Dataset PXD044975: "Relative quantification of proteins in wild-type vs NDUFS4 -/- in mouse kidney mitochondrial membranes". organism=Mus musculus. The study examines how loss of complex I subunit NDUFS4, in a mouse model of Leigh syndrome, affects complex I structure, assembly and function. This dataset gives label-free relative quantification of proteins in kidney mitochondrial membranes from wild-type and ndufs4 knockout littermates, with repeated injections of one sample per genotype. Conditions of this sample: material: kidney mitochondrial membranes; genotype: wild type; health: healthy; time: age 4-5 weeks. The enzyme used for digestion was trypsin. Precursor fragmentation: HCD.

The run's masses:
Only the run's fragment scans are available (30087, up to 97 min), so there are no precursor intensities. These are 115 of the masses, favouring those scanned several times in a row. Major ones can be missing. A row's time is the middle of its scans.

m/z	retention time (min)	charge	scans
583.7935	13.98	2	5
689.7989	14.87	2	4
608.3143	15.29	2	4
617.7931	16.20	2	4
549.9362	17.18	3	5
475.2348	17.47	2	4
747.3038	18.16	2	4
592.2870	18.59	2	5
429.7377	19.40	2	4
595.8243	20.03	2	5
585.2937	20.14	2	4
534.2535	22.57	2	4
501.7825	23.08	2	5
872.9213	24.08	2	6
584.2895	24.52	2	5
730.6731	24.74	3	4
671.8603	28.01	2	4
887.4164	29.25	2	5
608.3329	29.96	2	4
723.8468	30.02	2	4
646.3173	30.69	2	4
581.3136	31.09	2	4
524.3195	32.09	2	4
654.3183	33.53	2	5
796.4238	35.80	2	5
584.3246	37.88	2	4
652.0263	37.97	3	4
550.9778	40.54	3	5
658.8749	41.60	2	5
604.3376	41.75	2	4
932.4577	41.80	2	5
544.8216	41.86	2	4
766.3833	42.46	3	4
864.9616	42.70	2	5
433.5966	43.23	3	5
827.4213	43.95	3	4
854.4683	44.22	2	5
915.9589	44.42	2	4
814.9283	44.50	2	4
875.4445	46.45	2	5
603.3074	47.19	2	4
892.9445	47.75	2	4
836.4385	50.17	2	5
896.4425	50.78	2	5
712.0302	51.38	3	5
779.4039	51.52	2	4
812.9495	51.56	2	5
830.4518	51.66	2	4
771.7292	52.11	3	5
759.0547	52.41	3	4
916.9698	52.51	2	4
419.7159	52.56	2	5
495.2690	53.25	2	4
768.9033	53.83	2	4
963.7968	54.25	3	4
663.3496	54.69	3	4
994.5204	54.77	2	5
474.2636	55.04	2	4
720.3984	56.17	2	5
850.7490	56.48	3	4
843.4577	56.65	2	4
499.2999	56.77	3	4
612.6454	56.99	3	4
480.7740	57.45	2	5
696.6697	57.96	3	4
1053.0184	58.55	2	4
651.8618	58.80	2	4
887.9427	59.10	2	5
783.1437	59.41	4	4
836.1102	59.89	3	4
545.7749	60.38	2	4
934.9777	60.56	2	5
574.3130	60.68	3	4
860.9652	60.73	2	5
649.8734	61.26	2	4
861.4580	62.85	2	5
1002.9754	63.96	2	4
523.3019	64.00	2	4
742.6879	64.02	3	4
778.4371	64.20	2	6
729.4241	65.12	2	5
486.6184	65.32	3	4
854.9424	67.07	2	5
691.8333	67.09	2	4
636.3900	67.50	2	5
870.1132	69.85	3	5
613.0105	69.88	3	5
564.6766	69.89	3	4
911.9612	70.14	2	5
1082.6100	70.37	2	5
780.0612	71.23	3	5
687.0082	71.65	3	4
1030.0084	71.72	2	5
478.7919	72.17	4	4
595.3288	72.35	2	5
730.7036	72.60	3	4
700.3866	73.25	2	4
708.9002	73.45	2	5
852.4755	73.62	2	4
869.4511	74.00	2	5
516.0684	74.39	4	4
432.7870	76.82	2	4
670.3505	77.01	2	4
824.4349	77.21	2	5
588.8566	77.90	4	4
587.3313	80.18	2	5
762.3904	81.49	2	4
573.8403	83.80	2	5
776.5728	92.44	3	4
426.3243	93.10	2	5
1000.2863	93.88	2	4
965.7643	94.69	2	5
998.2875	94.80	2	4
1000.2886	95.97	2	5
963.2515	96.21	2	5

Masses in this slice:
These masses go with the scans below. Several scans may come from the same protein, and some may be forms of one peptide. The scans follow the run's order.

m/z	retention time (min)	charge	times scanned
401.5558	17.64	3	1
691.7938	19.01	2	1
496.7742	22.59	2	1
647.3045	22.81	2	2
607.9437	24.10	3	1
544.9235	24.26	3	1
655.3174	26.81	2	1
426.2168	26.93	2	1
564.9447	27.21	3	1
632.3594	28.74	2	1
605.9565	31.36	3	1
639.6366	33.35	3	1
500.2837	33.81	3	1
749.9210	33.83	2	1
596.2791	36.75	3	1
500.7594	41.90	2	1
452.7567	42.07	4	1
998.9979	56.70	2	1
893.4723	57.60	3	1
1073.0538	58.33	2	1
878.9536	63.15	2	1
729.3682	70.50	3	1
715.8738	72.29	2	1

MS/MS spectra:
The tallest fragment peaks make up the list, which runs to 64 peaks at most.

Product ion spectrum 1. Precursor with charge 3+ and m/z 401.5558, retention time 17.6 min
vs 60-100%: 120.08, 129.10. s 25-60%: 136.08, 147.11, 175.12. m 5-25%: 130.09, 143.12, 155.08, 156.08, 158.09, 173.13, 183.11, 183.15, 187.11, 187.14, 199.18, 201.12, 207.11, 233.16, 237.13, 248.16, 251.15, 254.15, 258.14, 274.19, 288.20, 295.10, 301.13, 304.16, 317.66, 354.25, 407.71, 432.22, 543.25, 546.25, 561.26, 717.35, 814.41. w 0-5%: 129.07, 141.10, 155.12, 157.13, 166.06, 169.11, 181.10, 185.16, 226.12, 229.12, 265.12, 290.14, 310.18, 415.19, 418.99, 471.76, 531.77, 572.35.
Peak assignments: y1 175.12 | y2 304.16 | y3 432.22 | y4 561.26 | y6 717.35 | y7 814.41 | y7++ 407.71 | y8++ 471.76 | y1-NH3 158.09 | y3-NH3 415.19 | y4-H2O 543.25 | a2 233.16 | int PGV 254.15 | immonium F 120.08
Match: FIKPGVEQER (0.99)
Protein: Transcription elongation factor, mitochondrial (Tefm, Q5SSK3)

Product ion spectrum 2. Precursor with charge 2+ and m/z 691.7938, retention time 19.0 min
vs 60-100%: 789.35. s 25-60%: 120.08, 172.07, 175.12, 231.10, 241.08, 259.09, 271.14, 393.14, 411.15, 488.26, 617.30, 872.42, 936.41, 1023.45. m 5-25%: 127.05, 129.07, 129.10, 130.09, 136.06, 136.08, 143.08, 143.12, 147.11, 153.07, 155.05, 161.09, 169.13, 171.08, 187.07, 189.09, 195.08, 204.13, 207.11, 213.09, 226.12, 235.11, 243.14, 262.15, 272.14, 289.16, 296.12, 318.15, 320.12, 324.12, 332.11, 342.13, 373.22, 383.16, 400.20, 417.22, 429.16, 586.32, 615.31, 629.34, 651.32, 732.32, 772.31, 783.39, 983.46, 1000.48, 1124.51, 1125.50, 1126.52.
Peak assignments: y1 175.12 | y2 289.16 | y3 417.22 | y4 488.26 | y5 617.30 | y6 732.32 | y7 789.35 | y8 936.41 | y9 1023.45 | y10 1124.51 | b2 259.09 | y2-NH3 272.14 | y3-NH3 400.20 | y7-NH3 772.31 | b2-H2O 241.08 | b3-H2O 342.13 | b4-H2O 429.16 | a2 231.10 | int TS-CO 161.09 | int TS-H2O 171.08 | int TS 189.09 | int SF-CO 207.11 | int SF 235.11 | int FGD 320.12 | immonium F 120.08
Match: EETSFGDEAQNR (0.99)
Protein: Solute carrier family 12 member 1 (Slc12a1, P55014)

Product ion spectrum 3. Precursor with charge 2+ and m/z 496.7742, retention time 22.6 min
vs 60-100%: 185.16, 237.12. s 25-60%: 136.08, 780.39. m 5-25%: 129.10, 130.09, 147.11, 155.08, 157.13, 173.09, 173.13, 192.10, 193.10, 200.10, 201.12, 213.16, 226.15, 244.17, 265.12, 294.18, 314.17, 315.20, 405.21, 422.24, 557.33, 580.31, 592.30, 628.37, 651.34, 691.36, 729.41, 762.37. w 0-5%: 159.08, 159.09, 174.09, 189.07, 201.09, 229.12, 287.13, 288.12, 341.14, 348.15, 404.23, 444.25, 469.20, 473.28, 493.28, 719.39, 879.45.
Peak assignments: y1 147.11 | y2 294.18 | y3 422.24 | y4 493.28 | y5 580.31 | y6 651.34 | y7 780.39 | y8 879.45 | b2 213.16 | y1-H2O 129.10 | y1-NH3 130.09 | y3-H2O 404.23 | y3-NH3 405.21 | y7-H2O 762.37 | a2 185.16 | int AS 159.08 | int EA-CO 173.09 | int AQ 200.10 | int EA 201.09 | int VE-CO 201.12 | int VE 229.12 | int SAQ 287.13 | int EAS 288.12
Match: LVEASAQFK (0.99)
Protein: Solute carrier family 12 member 1 (Slc12a1, P55014)

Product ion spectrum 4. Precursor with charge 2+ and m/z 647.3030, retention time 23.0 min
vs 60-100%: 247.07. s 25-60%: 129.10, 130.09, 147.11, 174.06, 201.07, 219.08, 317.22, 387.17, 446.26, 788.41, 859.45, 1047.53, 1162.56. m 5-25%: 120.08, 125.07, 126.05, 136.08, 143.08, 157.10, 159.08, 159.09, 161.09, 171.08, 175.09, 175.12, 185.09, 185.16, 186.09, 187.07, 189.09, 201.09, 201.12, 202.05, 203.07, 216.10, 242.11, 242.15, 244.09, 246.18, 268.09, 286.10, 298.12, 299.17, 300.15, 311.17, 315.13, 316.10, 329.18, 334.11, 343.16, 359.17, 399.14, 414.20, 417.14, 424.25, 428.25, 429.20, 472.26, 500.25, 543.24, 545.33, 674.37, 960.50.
Peak assignments: y1 147.11 | y2 246.18 | y3 317.22 | y4 446.26 | y5 545.33 | y6 674.37 | y7 788.41 | y8 859.45 | y9 960.50 | y10 1047.53 | y11 1162.56 | b2 247.07 | b3 334.11 | y1-H2O 129.10 | y1-NH3 130.09 | y4-H2O 428.25 | b3-H2O 316.10 | b4-H2O 417.14 | a2 219.08 | int ST-CO 161.09 | int ST-H2O 171.08 | int AN 186.09 | int ST 189.09 | int EA 201.09 | int DS 203.07 | int NE-CO 216.10 | int NE 244.09 | int VEA 300.15 | int ANE 315.13 | int NEV 343.16 | int ANEV 414.20 | int EVEA 429.20
Match: MDSTANEVEAVK (0.99)
Protein: Protein disulfide-isomerase (P4hb, P09103)

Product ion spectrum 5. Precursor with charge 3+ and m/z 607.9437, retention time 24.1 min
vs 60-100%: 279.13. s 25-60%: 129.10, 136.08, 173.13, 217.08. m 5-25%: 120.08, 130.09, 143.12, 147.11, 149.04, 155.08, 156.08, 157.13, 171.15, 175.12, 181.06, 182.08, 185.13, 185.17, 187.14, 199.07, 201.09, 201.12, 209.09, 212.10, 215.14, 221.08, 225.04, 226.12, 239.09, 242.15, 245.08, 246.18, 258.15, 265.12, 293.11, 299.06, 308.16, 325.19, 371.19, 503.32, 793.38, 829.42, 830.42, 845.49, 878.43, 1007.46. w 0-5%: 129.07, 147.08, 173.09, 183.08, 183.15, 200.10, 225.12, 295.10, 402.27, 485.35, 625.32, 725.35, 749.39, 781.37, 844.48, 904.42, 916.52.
Peak assignments: y1 147.11 | y2 246.18 | y3++ 173.13 | y4 402.27 | y5 503.32 | y7 749.39 | y8 878.43 | y9 1007.46 | y11++ 625.32 | y13++ 725.35 | b2 245.08 | y1-H2O 129.10 | y1-NH3 130.09 | a2 217.08 | int TGV 258.15
Match: DEQAENKEEDMTGVVK (0.99)
Protein: Solute carrier family 12 member 1 (Slc12a1, P55014)

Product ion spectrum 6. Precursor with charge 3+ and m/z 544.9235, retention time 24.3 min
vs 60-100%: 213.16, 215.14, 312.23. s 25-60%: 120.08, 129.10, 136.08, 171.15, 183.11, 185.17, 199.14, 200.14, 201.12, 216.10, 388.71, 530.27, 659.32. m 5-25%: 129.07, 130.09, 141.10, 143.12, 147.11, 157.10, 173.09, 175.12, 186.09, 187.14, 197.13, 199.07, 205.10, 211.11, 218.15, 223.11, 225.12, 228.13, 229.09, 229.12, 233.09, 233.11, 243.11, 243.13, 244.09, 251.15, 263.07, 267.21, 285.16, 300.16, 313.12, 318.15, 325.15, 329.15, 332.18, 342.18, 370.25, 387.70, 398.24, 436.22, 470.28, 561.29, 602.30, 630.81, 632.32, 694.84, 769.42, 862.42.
Peak assignments: y2 243.11 | y3 342.18 | y4 470.28 | y7 769.42 | b2 263.07 | b2-CH4SO 199.07
Match: M[Oxidation]DSTANEVEAVKVHS (0.65)
Protein: Protein disulfide-isomerase (P4hb, P09103), if the peptide is right

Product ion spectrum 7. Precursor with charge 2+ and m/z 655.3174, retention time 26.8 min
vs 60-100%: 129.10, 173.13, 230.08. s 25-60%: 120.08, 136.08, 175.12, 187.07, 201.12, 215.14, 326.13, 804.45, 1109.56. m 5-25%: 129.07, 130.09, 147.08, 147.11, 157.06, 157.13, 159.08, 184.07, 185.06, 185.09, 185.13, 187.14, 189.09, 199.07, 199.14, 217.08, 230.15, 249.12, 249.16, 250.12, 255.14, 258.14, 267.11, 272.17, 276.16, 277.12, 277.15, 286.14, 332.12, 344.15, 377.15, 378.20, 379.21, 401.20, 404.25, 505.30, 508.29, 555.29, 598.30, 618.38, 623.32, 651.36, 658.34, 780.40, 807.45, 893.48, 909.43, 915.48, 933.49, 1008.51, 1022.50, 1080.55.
Peak assignments: y1 147.11 | y2 276.16 | y3 404.25 | y4 505.30 | y5 618.38 | y7 804.45 | y8 933.49 | y9 1080.55 | y10++ 598.30 | b2 230.08 | b3 377.15 | y1-H2O 129.10 | y1-NH3 130.09 | y2-H2O 258.14 | y8-H2O 915.48 | int GEIT 401.20 | immonium F 120.08
Match: NN[Deamidated]FEGEITKEK (0.90); else N[Deamidated]NFEGEITKEK (0.10)
Protein: Protein disulfide-isomerase (P4hb, P09103)

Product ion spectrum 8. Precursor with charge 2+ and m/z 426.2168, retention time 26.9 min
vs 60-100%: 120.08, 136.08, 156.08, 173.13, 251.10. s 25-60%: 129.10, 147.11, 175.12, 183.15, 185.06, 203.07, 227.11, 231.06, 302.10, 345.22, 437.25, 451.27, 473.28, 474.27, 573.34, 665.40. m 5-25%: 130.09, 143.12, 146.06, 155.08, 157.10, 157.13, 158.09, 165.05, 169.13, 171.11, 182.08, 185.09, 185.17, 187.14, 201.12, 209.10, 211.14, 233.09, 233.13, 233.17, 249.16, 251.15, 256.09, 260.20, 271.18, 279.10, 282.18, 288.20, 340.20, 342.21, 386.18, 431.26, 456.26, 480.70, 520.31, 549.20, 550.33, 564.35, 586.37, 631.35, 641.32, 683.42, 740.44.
Peak assignments: y1 175.12 | y2 288.20 | y3 345.22 | y4 474.27 | y5 573.34 | b2 279.10 | y1-NH3 158.09 | y2-NH3 271.18 | y4-H2O 456.26 | a2 251.10 | immonium Y 136.08
Match: DYVEGLR (0.99)
Protein: Myosin light polypeptide 6 (Myl6, Q60605)

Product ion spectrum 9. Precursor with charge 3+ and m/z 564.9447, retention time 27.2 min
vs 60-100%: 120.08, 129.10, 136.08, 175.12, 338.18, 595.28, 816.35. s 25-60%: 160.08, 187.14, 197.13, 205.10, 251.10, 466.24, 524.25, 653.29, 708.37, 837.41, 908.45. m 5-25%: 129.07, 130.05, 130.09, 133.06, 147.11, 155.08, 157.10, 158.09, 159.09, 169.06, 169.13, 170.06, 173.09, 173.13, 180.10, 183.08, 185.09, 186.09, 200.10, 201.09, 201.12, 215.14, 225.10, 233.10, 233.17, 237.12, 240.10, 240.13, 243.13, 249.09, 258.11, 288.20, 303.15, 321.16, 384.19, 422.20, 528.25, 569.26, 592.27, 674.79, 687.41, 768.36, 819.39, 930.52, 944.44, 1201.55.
Peak assignments: y1 175.12 | y2 338.18 | y3 466.24 | y4 595.28 | y5 708.37 | y6 837.41 | y7 908.45 | b2 200.10 | y1-NH3 158.09 | y2-NH3 321.16 | y6-H2O 819.39 | b2-NH3 183.08 | b5-NH3 569.26 | b7-H2O++ 384.19 | immonium Y 136.08
Match: QAKEEAQAEIEQYR (0.99)
Protein: V-type proton ATPase subunit G 1 (Atp6v1g1, Q9CR51)

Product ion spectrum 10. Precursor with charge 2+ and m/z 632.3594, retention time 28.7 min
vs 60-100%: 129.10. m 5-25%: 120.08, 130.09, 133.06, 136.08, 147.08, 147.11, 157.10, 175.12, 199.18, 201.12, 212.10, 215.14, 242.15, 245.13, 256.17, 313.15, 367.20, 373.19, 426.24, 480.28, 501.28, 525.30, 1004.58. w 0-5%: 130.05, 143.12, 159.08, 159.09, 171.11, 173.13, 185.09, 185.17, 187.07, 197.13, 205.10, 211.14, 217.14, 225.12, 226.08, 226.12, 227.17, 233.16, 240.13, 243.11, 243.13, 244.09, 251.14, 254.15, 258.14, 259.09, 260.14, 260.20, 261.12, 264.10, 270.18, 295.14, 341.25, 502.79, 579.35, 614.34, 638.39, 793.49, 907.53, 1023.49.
Peak assignments: y1 147.11 | y3 367.20 | y4 480.28 | y5 579.35 | y7 793.49 | y8 907.53 | y9 1004.58 | y9++ 502.79 | y1-H2O 129.10 | y1-NH3 130.09 | b2-NH3 243.11 | int VIG 270.18 | int PNT-H2O 295.14 | int PNT 313.15 | int PNTL 426.24 | int PNTLV 525.30 | int PNTLVI 638.39 | immonium Y 136.08
Match: MKPNTLVIGYK (0.99)
Protein: Solute carrier family 12 member 1 (Slc12a1, P55014)

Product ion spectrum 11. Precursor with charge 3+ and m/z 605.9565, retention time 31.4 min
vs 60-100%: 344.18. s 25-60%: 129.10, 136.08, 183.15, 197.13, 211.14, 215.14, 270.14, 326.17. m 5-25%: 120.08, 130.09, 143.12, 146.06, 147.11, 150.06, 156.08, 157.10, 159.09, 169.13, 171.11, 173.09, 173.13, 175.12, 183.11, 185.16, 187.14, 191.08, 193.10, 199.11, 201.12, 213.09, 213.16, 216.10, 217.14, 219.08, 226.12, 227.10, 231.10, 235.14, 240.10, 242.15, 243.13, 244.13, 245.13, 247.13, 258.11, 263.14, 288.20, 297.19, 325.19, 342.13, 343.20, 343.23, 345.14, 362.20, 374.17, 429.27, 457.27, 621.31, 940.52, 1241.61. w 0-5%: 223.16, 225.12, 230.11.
Peak assignments: y1 147.11 | y3 343.23 | y10 1241.61 | y10++ 621.31 | b2 219.08 | y1-H2O 129.10 | y1-NH3 130.09 | a2 191.08 | immonium W 159.09
Match: MSQEVPEDWDKQPVK (0.60)
Protein: Protein disulfide-isomerase (P4hb, P09103), if the peptide is right

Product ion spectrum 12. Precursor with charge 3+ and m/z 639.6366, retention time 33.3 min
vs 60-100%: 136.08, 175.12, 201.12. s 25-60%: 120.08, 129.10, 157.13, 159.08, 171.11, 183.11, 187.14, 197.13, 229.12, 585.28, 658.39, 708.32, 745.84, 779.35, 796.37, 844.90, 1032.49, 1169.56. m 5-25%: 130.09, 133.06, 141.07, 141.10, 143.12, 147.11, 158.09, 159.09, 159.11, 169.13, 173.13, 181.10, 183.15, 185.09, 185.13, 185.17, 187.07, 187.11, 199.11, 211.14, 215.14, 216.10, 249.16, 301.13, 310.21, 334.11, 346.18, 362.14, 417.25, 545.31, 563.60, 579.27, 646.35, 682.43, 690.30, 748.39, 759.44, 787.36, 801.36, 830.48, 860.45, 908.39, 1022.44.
Peak assignments: y1 175.12 | y3 417.25 | y4 545.31 | y5 658.39 | y7 860.45 | y9 1032.49 | y10 1169.56 | y13++ 745.84 | y14++ 796.37 | y15++ 844.90 | y15+++ 563.60 | b2 229.12 | y1-NH3 158.09 | y14-H2O++ 787.36 | a2 201.12 | immonium Y 136.08
Match: IDPTGTYHGDSDLQLER (0.98)
Protein: Tubulin beta-4B chain (Tubb4b, P68372) (or a close relative)

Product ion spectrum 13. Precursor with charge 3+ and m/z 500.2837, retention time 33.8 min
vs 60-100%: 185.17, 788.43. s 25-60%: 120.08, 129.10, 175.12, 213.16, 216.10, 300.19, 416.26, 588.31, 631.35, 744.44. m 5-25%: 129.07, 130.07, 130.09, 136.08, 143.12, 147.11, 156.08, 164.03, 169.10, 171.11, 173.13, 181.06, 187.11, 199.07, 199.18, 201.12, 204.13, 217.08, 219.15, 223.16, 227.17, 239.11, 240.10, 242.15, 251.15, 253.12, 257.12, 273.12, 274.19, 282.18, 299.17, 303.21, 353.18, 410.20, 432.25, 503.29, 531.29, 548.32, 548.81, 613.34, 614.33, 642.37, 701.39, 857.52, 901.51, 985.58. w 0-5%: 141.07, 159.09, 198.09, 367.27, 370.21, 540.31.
Peak assignments: y1 175.12 | y2 303.21 | y3 432.25 | y4 503.29 | y5 631.35 | y6 744.44 | y7 857.52 | y8 985.58 | y11++ 642.37 | b2 216.10 | b3 273.12 | y5-H2O 613.34 | y9-H2O++ 548.32 | y9-NH3++ 548.81 | b2-H2O 198.09 | b2-NH3 199.07 | int QGI 299.17 | int IQQ 370.21
Match: SQGIQQLLQAEKR (0.99)
Protein: V-type proton ATPase subunit G 1 (Atp6v1g1, Q9CR51) (or a close relative)

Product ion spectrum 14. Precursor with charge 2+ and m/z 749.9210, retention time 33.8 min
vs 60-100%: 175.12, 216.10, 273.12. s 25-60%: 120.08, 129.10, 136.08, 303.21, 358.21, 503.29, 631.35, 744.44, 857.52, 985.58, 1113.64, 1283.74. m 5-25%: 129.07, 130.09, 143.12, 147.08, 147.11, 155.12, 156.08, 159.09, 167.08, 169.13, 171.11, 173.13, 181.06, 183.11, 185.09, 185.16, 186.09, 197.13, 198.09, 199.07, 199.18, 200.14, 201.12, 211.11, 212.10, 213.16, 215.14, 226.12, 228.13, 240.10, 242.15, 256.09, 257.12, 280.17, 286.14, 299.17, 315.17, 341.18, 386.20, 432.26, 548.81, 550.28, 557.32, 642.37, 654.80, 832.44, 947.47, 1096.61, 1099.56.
The same neutral mass as scan 13, in a different charge state and at about the same time. Recurring here: scan 13's y2, y3, y4, y5, y6, y7, y8 and y11++.
Peak assignments: y1 175.12 | y2 303.21 | y3 432.26 | y4 503.29 | y5 631.35 | y6 744.44 | y7 857.52 | y8 985.58 | y9 1113.64 | y9++ 557.32 | y11 1283.74 | y11++ 642.37 | b2 216.10 | b3 273.12 | b4 386.20 | y9-NH3 1096.61 | y9-NH3++ 548.81 | b2-H2O 198.09 | b2-NH3 199.07 | b3-NH3 256.09 | a4 358.21 | int GI-CO 143.12 | int GI 171.11 | int QG 186.09 | int IQ 242.15 | int QQ 257.12 | int QGI 299.17
Match: SQGIQQLLQAEKR (0.99)
Protein: V-type proton ATPase subunit G 1 (Atp6v1g1, Q9CR51) (or a close relative)

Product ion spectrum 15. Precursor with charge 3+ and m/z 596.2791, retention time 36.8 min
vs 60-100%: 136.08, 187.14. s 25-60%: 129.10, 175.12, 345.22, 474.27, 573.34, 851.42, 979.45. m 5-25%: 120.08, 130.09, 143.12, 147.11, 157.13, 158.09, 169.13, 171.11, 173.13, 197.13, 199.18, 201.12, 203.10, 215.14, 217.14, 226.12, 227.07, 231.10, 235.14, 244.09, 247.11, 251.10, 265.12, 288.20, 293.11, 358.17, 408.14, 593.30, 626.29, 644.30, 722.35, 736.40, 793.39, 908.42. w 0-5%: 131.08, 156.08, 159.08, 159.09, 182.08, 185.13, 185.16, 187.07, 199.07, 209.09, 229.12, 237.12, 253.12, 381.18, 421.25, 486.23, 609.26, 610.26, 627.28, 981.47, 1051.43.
Compared with scan 8, this peptide measures about 935.40 Da heavier. Recurring here: that scan's y1, y2, y3, y4 and y5.
Peak assignments: y1 175.12 | y2 288.20 | y3 345.22 | y4 474.27 | y5 573.34 | y6 736.40 | y7 851.42 | b3 358.17 | b4 486.23 | b6 644.30 | b9 1051.43 | y1-NH3 158.09 | b2-NH3 226.12 | b6-H2O 626.29 | b6-NH3 627.28 | int GT-CO 131.08 | int GL-CO 143.12 | int GT 159.08 | int GL 171.11 | int EG 187.07 | int VE-CO 201.12 | int VE 229.12 | int TY-CO 237.12 | int DQ 244.09 | int TY-H2O 247.11 | int TY 265.12 | int YE 293.11 | int YED 408.14 | immonium Y 136.08
Match: NKDQGTYEDYVEGLR (0.99)
Protein: Myosin light polypeptide 6 (Myl6, Q60605)

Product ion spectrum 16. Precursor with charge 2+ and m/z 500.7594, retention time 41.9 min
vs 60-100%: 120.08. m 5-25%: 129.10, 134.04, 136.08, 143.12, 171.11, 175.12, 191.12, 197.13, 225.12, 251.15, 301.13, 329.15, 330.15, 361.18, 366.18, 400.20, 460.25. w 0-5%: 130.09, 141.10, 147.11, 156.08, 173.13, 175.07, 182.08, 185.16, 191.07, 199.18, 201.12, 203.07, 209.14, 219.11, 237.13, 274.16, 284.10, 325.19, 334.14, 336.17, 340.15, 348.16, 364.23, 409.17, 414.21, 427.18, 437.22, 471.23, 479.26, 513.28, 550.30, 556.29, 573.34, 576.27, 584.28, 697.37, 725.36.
Peak assignments: y1 134.04 | y2 191.07 | b2 219.11 | b3 334.14 | b5 584.28 | b6 697.37 | y6-H2O++ 325.19 | a2 191.12 | a5 556.29 | int IHI 364.23 | int DIH 366.18 | int ADIH 437.22 | int DIHI 479.26 | immonium F 120.08
Match: FADIHIIGD (0.70)
Protein: Solute carrier family 12 member 1 (Slc12a1, P55014), if the peptide is right

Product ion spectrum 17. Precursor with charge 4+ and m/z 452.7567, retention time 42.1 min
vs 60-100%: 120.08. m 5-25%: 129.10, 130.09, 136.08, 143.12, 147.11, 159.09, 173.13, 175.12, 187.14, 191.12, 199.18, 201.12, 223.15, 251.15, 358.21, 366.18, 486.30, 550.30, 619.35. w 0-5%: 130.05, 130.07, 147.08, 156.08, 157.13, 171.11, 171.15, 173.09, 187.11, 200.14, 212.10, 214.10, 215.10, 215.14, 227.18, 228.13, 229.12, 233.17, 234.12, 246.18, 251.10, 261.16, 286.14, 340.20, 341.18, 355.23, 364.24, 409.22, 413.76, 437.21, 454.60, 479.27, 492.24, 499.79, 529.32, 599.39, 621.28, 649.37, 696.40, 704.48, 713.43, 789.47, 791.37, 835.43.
Peak assignments: y1 147.11 | y2 261.16 | y3 358.21 | y4 486.30 | y5 599.39 | y6 713.43 | y7++ 413.76 | y9++ 499.79 | y12+++ 454.60 | y1-H2O 129.10 | y1-NH3 130.09 | y3-H2O 340.20 | y3-NH3 341.18 | y6-NH3 696.40 | a2 191.12 | int IG-CO 143.12 | int IG 171.11 | int II-CO 199.18 | int IN-CO 200.14 | int DI-CO 201.12 | int PN 212.10 | int IH-CO 223.15 | int II 227.18 | int IN 228.13 | int DI 229.12 | int IH 251.15 | int IGD 286.14 | int IHI 364.24 | int DIH 366.18 | int ADIH 437.21 | int DIHI 479.27 | immonium F 120.08
Match: FADIHIIGDINIKPNK (0.99)
Protein: Solute carrier family 12 member 1 (Slc12a1, P55014)

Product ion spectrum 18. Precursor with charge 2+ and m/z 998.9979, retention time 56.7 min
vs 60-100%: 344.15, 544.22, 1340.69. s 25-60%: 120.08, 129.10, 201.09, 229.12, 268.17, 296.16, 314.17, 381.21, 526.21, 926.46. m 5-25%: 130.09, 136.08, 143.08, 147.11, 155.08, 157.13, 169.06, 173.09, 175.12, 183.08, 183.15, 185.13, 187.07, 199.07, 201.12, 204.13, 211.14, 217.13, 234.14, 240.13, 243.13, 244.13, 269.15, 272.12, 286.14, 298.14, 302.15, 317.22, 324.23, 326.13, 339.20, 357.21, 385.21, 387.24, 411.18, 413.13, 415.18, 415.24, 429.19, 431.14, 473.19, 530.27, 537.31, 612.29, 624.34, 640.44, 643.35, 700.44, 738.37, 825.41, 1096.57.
Peak assignments: y1 147.11 | y2 234.14 | y3 381.21 | y5 537.31 | y6 624.34 | y7 738.37 | y8 825.41 | y9 926.46 | y11 1096.57 | y13 1340.69 | b2 201.09 | b3 314.17 | b4 429.19 | b5 544.22 | y1-H2O 129.10 | y1-NH3 130.09 | b2-H2O 183.08 | b3-H2O 296.16 | b4-H2O 411.18 | b5-H2O 526.21 | a2 173.09 | int AI-CO 157.13 | int IP-CO 183.15 | int AI 185.13 | int ID-CO 201.12 | int IP 211.14 | int ID 229.12 | int SGV 244.13 | int PFG 302.15 | int IDD 344.15 | int AIDD 415.18 | int IPFG 415.24 | immonium F 120.08
Match: EAIDDIPFGITSNSGVFSK (0.99)
Protein: Protein disulfide-isomerase (P4hb, P09103)

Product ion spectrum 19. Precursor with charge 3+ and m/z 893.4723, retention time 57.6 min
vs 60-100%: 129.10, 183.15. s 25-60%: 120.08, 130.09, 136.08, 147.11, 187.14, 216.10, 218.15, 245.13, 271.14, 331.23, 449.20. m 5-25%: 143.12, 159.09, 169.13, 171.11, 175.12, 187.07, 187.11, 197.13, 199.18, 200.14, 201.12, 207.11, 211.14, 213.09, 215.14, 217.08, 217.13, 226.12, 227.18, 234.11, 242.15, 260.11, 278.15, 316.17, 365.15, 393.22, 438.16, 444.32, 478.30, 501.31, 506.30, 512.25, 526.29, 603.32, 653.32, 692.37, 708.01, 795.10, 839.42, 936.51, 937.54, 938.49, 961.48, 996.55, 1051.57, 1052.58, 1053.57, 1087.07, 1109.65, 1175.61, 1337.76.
Peak assignments: y1 147.11 | y2 218.15 | y3 331.23 | y4 444.32 | y8 937.54 | y9 1052.58 | y16++ 936.51 | y18++ 1087.07 | y20+++ 795.10 | b4 393.22 | b5 506.30 | b6 692.37 | y1-H2O 129.10 | y1-NH3 130.09 | y2-H2O 200.14 | y2-NH3 201.12 | b2-H2O 207.11 | b3-H2O 278.15 | a2 197.13 | a5 478.30 | int PIWD 512.25 | immonium Y 136.08 | immonium W 159.09
Match: [Gln->pyro-Glu]-QLAPIWDKLGETYKDHENIIIAK (0.90)
Protein: Protein disulfide-isomerase (P4hb, P09103)

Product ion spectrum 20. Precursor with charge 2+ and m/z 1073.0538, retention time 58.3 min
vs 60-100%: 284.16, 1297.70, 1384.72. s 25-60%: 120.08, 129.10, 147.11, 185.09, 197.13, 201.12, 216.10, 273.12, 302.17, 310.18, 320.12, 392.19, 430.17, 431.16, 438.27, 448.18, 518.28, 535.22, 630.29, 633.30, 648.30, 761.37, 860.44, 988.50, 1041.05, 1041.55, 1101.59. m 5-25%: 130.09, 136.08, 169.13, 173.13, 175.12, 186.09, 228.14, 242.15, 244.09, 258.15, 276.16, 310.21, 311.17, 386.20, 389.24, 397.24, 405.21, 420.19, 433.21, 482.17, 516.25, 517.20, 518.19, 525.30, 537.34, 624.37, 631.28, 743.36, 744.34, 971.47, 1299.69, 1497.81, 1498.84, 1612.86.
Peak assignments: y1 147.11 | y2 276.16 | y3 389.24 | y4 518.28 | y5 633.30 | y6 761.37 | y7 860.44 | y8 988.50 | y9 1101.59 | y11 1297.70 | y13 1497.81 | y14 1612.86 | b2 201.12 | b4 386.20 | b6 648.30 | y1-H2O 129.10 | y1-NH3 130.09 | y2-H2O 258.15 | y8-NH3 971.47 | b3-H2O 311.17 | b5-NH3 516.25 | b6-H2O 630.29 | b6-NH3 631.28 | b7-H2O 743.36 | b7-NH3 744.34 | a2 173.13 | int PV-CO 169.13 | int SP 185.09 | int QG 186.09 | int PV 197.13 | int SQ 216.10 | int QV 228.14 | int LQ 242.15 | int QD 244.09 | int SQG 273.12 | int SPV 284.16 | int GFD 320.12 | int ISPV 397.24 | int SQGF 420.19 | int GFDI 433.21 | int PVLQ 438.27 | int QGFD 448.18 | int PVLQV 537.34 | immonium F 120.08
Match: ISQGFDISPVLQVQDELEK (0.99)
Protein: Solute carrier family 12 member 1 (Slc12a1, P55014)

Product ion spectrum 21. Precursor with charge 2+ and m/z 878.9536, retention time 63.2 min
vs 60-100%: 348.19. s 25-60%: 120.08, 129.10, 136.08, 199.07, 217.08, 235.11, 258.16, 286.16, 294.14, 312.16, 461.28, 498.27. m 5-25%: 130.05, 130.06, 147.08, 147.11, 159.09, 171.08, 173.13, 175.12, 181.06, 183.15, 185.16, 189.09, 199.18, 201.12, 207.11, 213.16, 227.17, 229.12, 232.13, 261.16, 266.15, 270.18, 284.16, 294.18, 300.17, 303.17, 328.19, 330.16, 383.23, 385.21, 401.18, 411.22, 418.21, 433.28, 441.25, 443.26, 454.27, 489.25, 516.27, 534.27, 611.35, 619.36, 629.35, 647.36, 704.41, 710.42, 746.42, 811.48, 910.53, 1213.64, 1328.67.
Peak assignments: y1 147.11 | y2 294.18 | y3 441.25 | y4 498.27 | y5 611.35 | y6 710.42 | y7 811.48 | y8 910.53 | y11 1213.64 | y12 1328.67 | b2 217.08 | b3 330.16 | y1-H2O 129.10 | b2-H2O 199.07 | b3-H2O 312.16 | b4-H2O 411.22 | a2 189.09 | int VIG 270.18 | int LVD 328.19 | immonium F 120.08
Match: ESLVDSSEVTVIGFFK (0.99)
Protein: Protein disulfide-isomerase (P4hb, P09103)

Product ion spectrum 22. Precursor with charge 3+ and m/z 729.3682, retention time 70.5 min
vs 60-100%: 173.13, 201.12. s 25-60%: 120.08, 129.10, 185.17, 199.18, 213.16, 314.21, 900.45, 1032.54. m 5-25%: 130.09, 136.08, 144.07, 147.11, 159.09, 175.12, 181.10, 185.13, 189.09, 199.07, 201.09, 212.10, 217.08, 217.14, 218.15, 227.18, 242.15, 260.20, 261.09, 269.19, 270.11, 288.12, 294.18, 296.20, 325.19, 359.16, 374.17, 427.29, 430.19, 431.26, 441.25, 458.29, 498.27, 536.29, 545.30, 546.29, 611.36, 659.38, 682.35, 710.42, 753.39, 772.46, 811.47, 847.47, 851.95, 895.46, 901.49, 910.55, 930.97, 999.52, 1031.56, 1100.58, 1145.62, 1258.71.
Compared with scan 21, the neutral mass is about 429.19 Da heavier. Recurring here: scan 21's y1, y2, y3, y4, y5, y6, y7 and y8.
Peak assignments: y1 147.11 | y2 294.18 | y3 441.25 | y4 498.27 | y5 611.36 | y6 710.42 | y7 811.47 | y8 910.55 | b2 217.08 | b3 288.12 | b4 359.16 | b5 430.19 | y1-H2O 129.10 | y1-NH3 130.09 | b2-H2O 199.07 | b3-H2O 270.11 | a2 189.09 | int TVI-H2O 296.20 | int TVI 314.21 | immonium F 120.08
Match: DTAAAESLVDSSEVTVIGFFK (0.99)
Protein: Protein disulfide-isomerase (P4hb, P09103)

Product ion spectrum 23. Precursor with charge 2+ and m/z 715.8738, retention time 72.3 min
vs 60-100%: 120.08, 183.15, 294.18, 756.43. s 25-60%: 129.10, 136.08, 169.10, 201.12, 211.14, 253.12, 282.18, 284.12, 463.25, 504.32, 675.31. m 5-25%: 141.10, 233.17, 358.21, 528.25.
Peak assignments: y2 253.12 | y4 463.25 | y7 756.43 | b5 528.25 | b6 675.31 | int PA-CO 141.10 | int PA 169.10 | int PL-CO 183.15 | int PL 211.14 | int PAL 282.18 | int DPA 284.12 | int PPV 294.18 | int LFP 358.21 | int PPVPL 504.32 | immonium F 120.08
Match: MDPALFPPVPLFS (0.90)
Protein: Mannosyl-oligosaccharide glucosidase (Mogs, Q80UM7)

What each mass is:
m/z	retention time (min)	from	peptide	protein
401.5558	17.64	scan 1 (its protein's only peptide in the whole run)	FIKPGVEQER	Tefm (rests on one peptide)
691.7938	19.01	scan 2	EETSFGDEAQNR	Slc12a1
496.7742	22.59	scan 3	LVEASAQFK	Slc12a1
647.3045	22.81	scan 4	MDSTANEVEAVK	P4hb
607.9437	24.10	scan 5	DEQAENKEEDMTGVVK	Slc12a1
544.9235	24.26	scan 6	M[Oxidation]DSTANEVEAVKVHS (uncertain)	P4hb, if the peptide is right
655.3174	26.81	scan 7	NN[Deamidated]FEGEITKEK (site uncertain)	P4hb
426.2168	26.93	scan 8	DYVEGLR	Myl6
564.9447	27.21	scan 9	QAKEEAQAEIEQYR	Atp6v1g1
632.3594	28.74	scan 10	MKPNTLVIGYK	Slc12a1
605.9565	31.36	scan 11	MSQEVPEDWDKQPVK (uncertain)	P4hb, if the peptide is right
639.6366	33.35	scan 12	IDPTGTYHGDSDLQLER	Tubb4b (or a close relative)
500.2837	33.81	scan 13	SQGIQQLLQAEKR	Atp6v1g1 (or a close relative)
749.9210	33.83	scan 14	SQGIQQLLQAEKR	Atp6v1g1 (or a close relative)
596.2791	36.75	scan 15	NKDQGTYEDYVEGLR	Myl6
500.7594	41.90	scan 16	FADIHIIGD (uncertain)	Slc12a1, if the peptide is right
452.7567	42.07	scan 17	FADIHIIGDINIKPNK	Slc12a1
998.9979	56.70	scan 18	EAIDDIPFGITSNSGVFSK	P4hb
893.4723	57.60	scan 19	[Gln->pyro-Glu]-QLAPIWDKLGETYKDHENIIIAK	P4hb
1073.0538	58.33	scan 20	ISQGFDISPVLQVQDELEK	Slc12a1
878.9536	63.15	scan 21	ESLVDSSEVTVIGFFK	P4hb
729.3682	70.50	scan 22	DTAAAESLVDSSEVTVIGFFK	P4hb
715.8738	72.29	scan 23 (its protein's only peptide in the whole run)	MDPALFPPVPLFS	Mogs (rests on one peptide)

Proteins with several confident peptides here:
- Scans 2, 3, 5, 10, 17 and 20: 6 peptides of Solute carrier family 12 member 1 (Slc12a1, P55014). These scans cover residues 42-53, 157-172, 768-778, 811-829, 891-899 and 966-981 of its 1095 residues. Scan 16 may belong here too.
- Scans 4, 7, 18, 19, 21 and 22: 6 peptides of Protein disulfide-isomerase (P4hb, P09103). These scans cover residues 144-164, 179-197, 216-226 and 404-438 of its 509 residues. Scans 6 and 11 may belong here too.
- Scans 8 and 15: 2 peptides of Myosin light polypeptide 6 (Myl6, Q60605). These scans cover residues 80-94 of its 151 residues.
- Scans 9, 13 and 14: 2 peptides of V-type proton ATPase subunit G 1 (Atp6v1g1, Q9CR51). These scans cover residues 5-17 and 35-48 of its 118 residues. 1 of the peptides could also come from a close relative.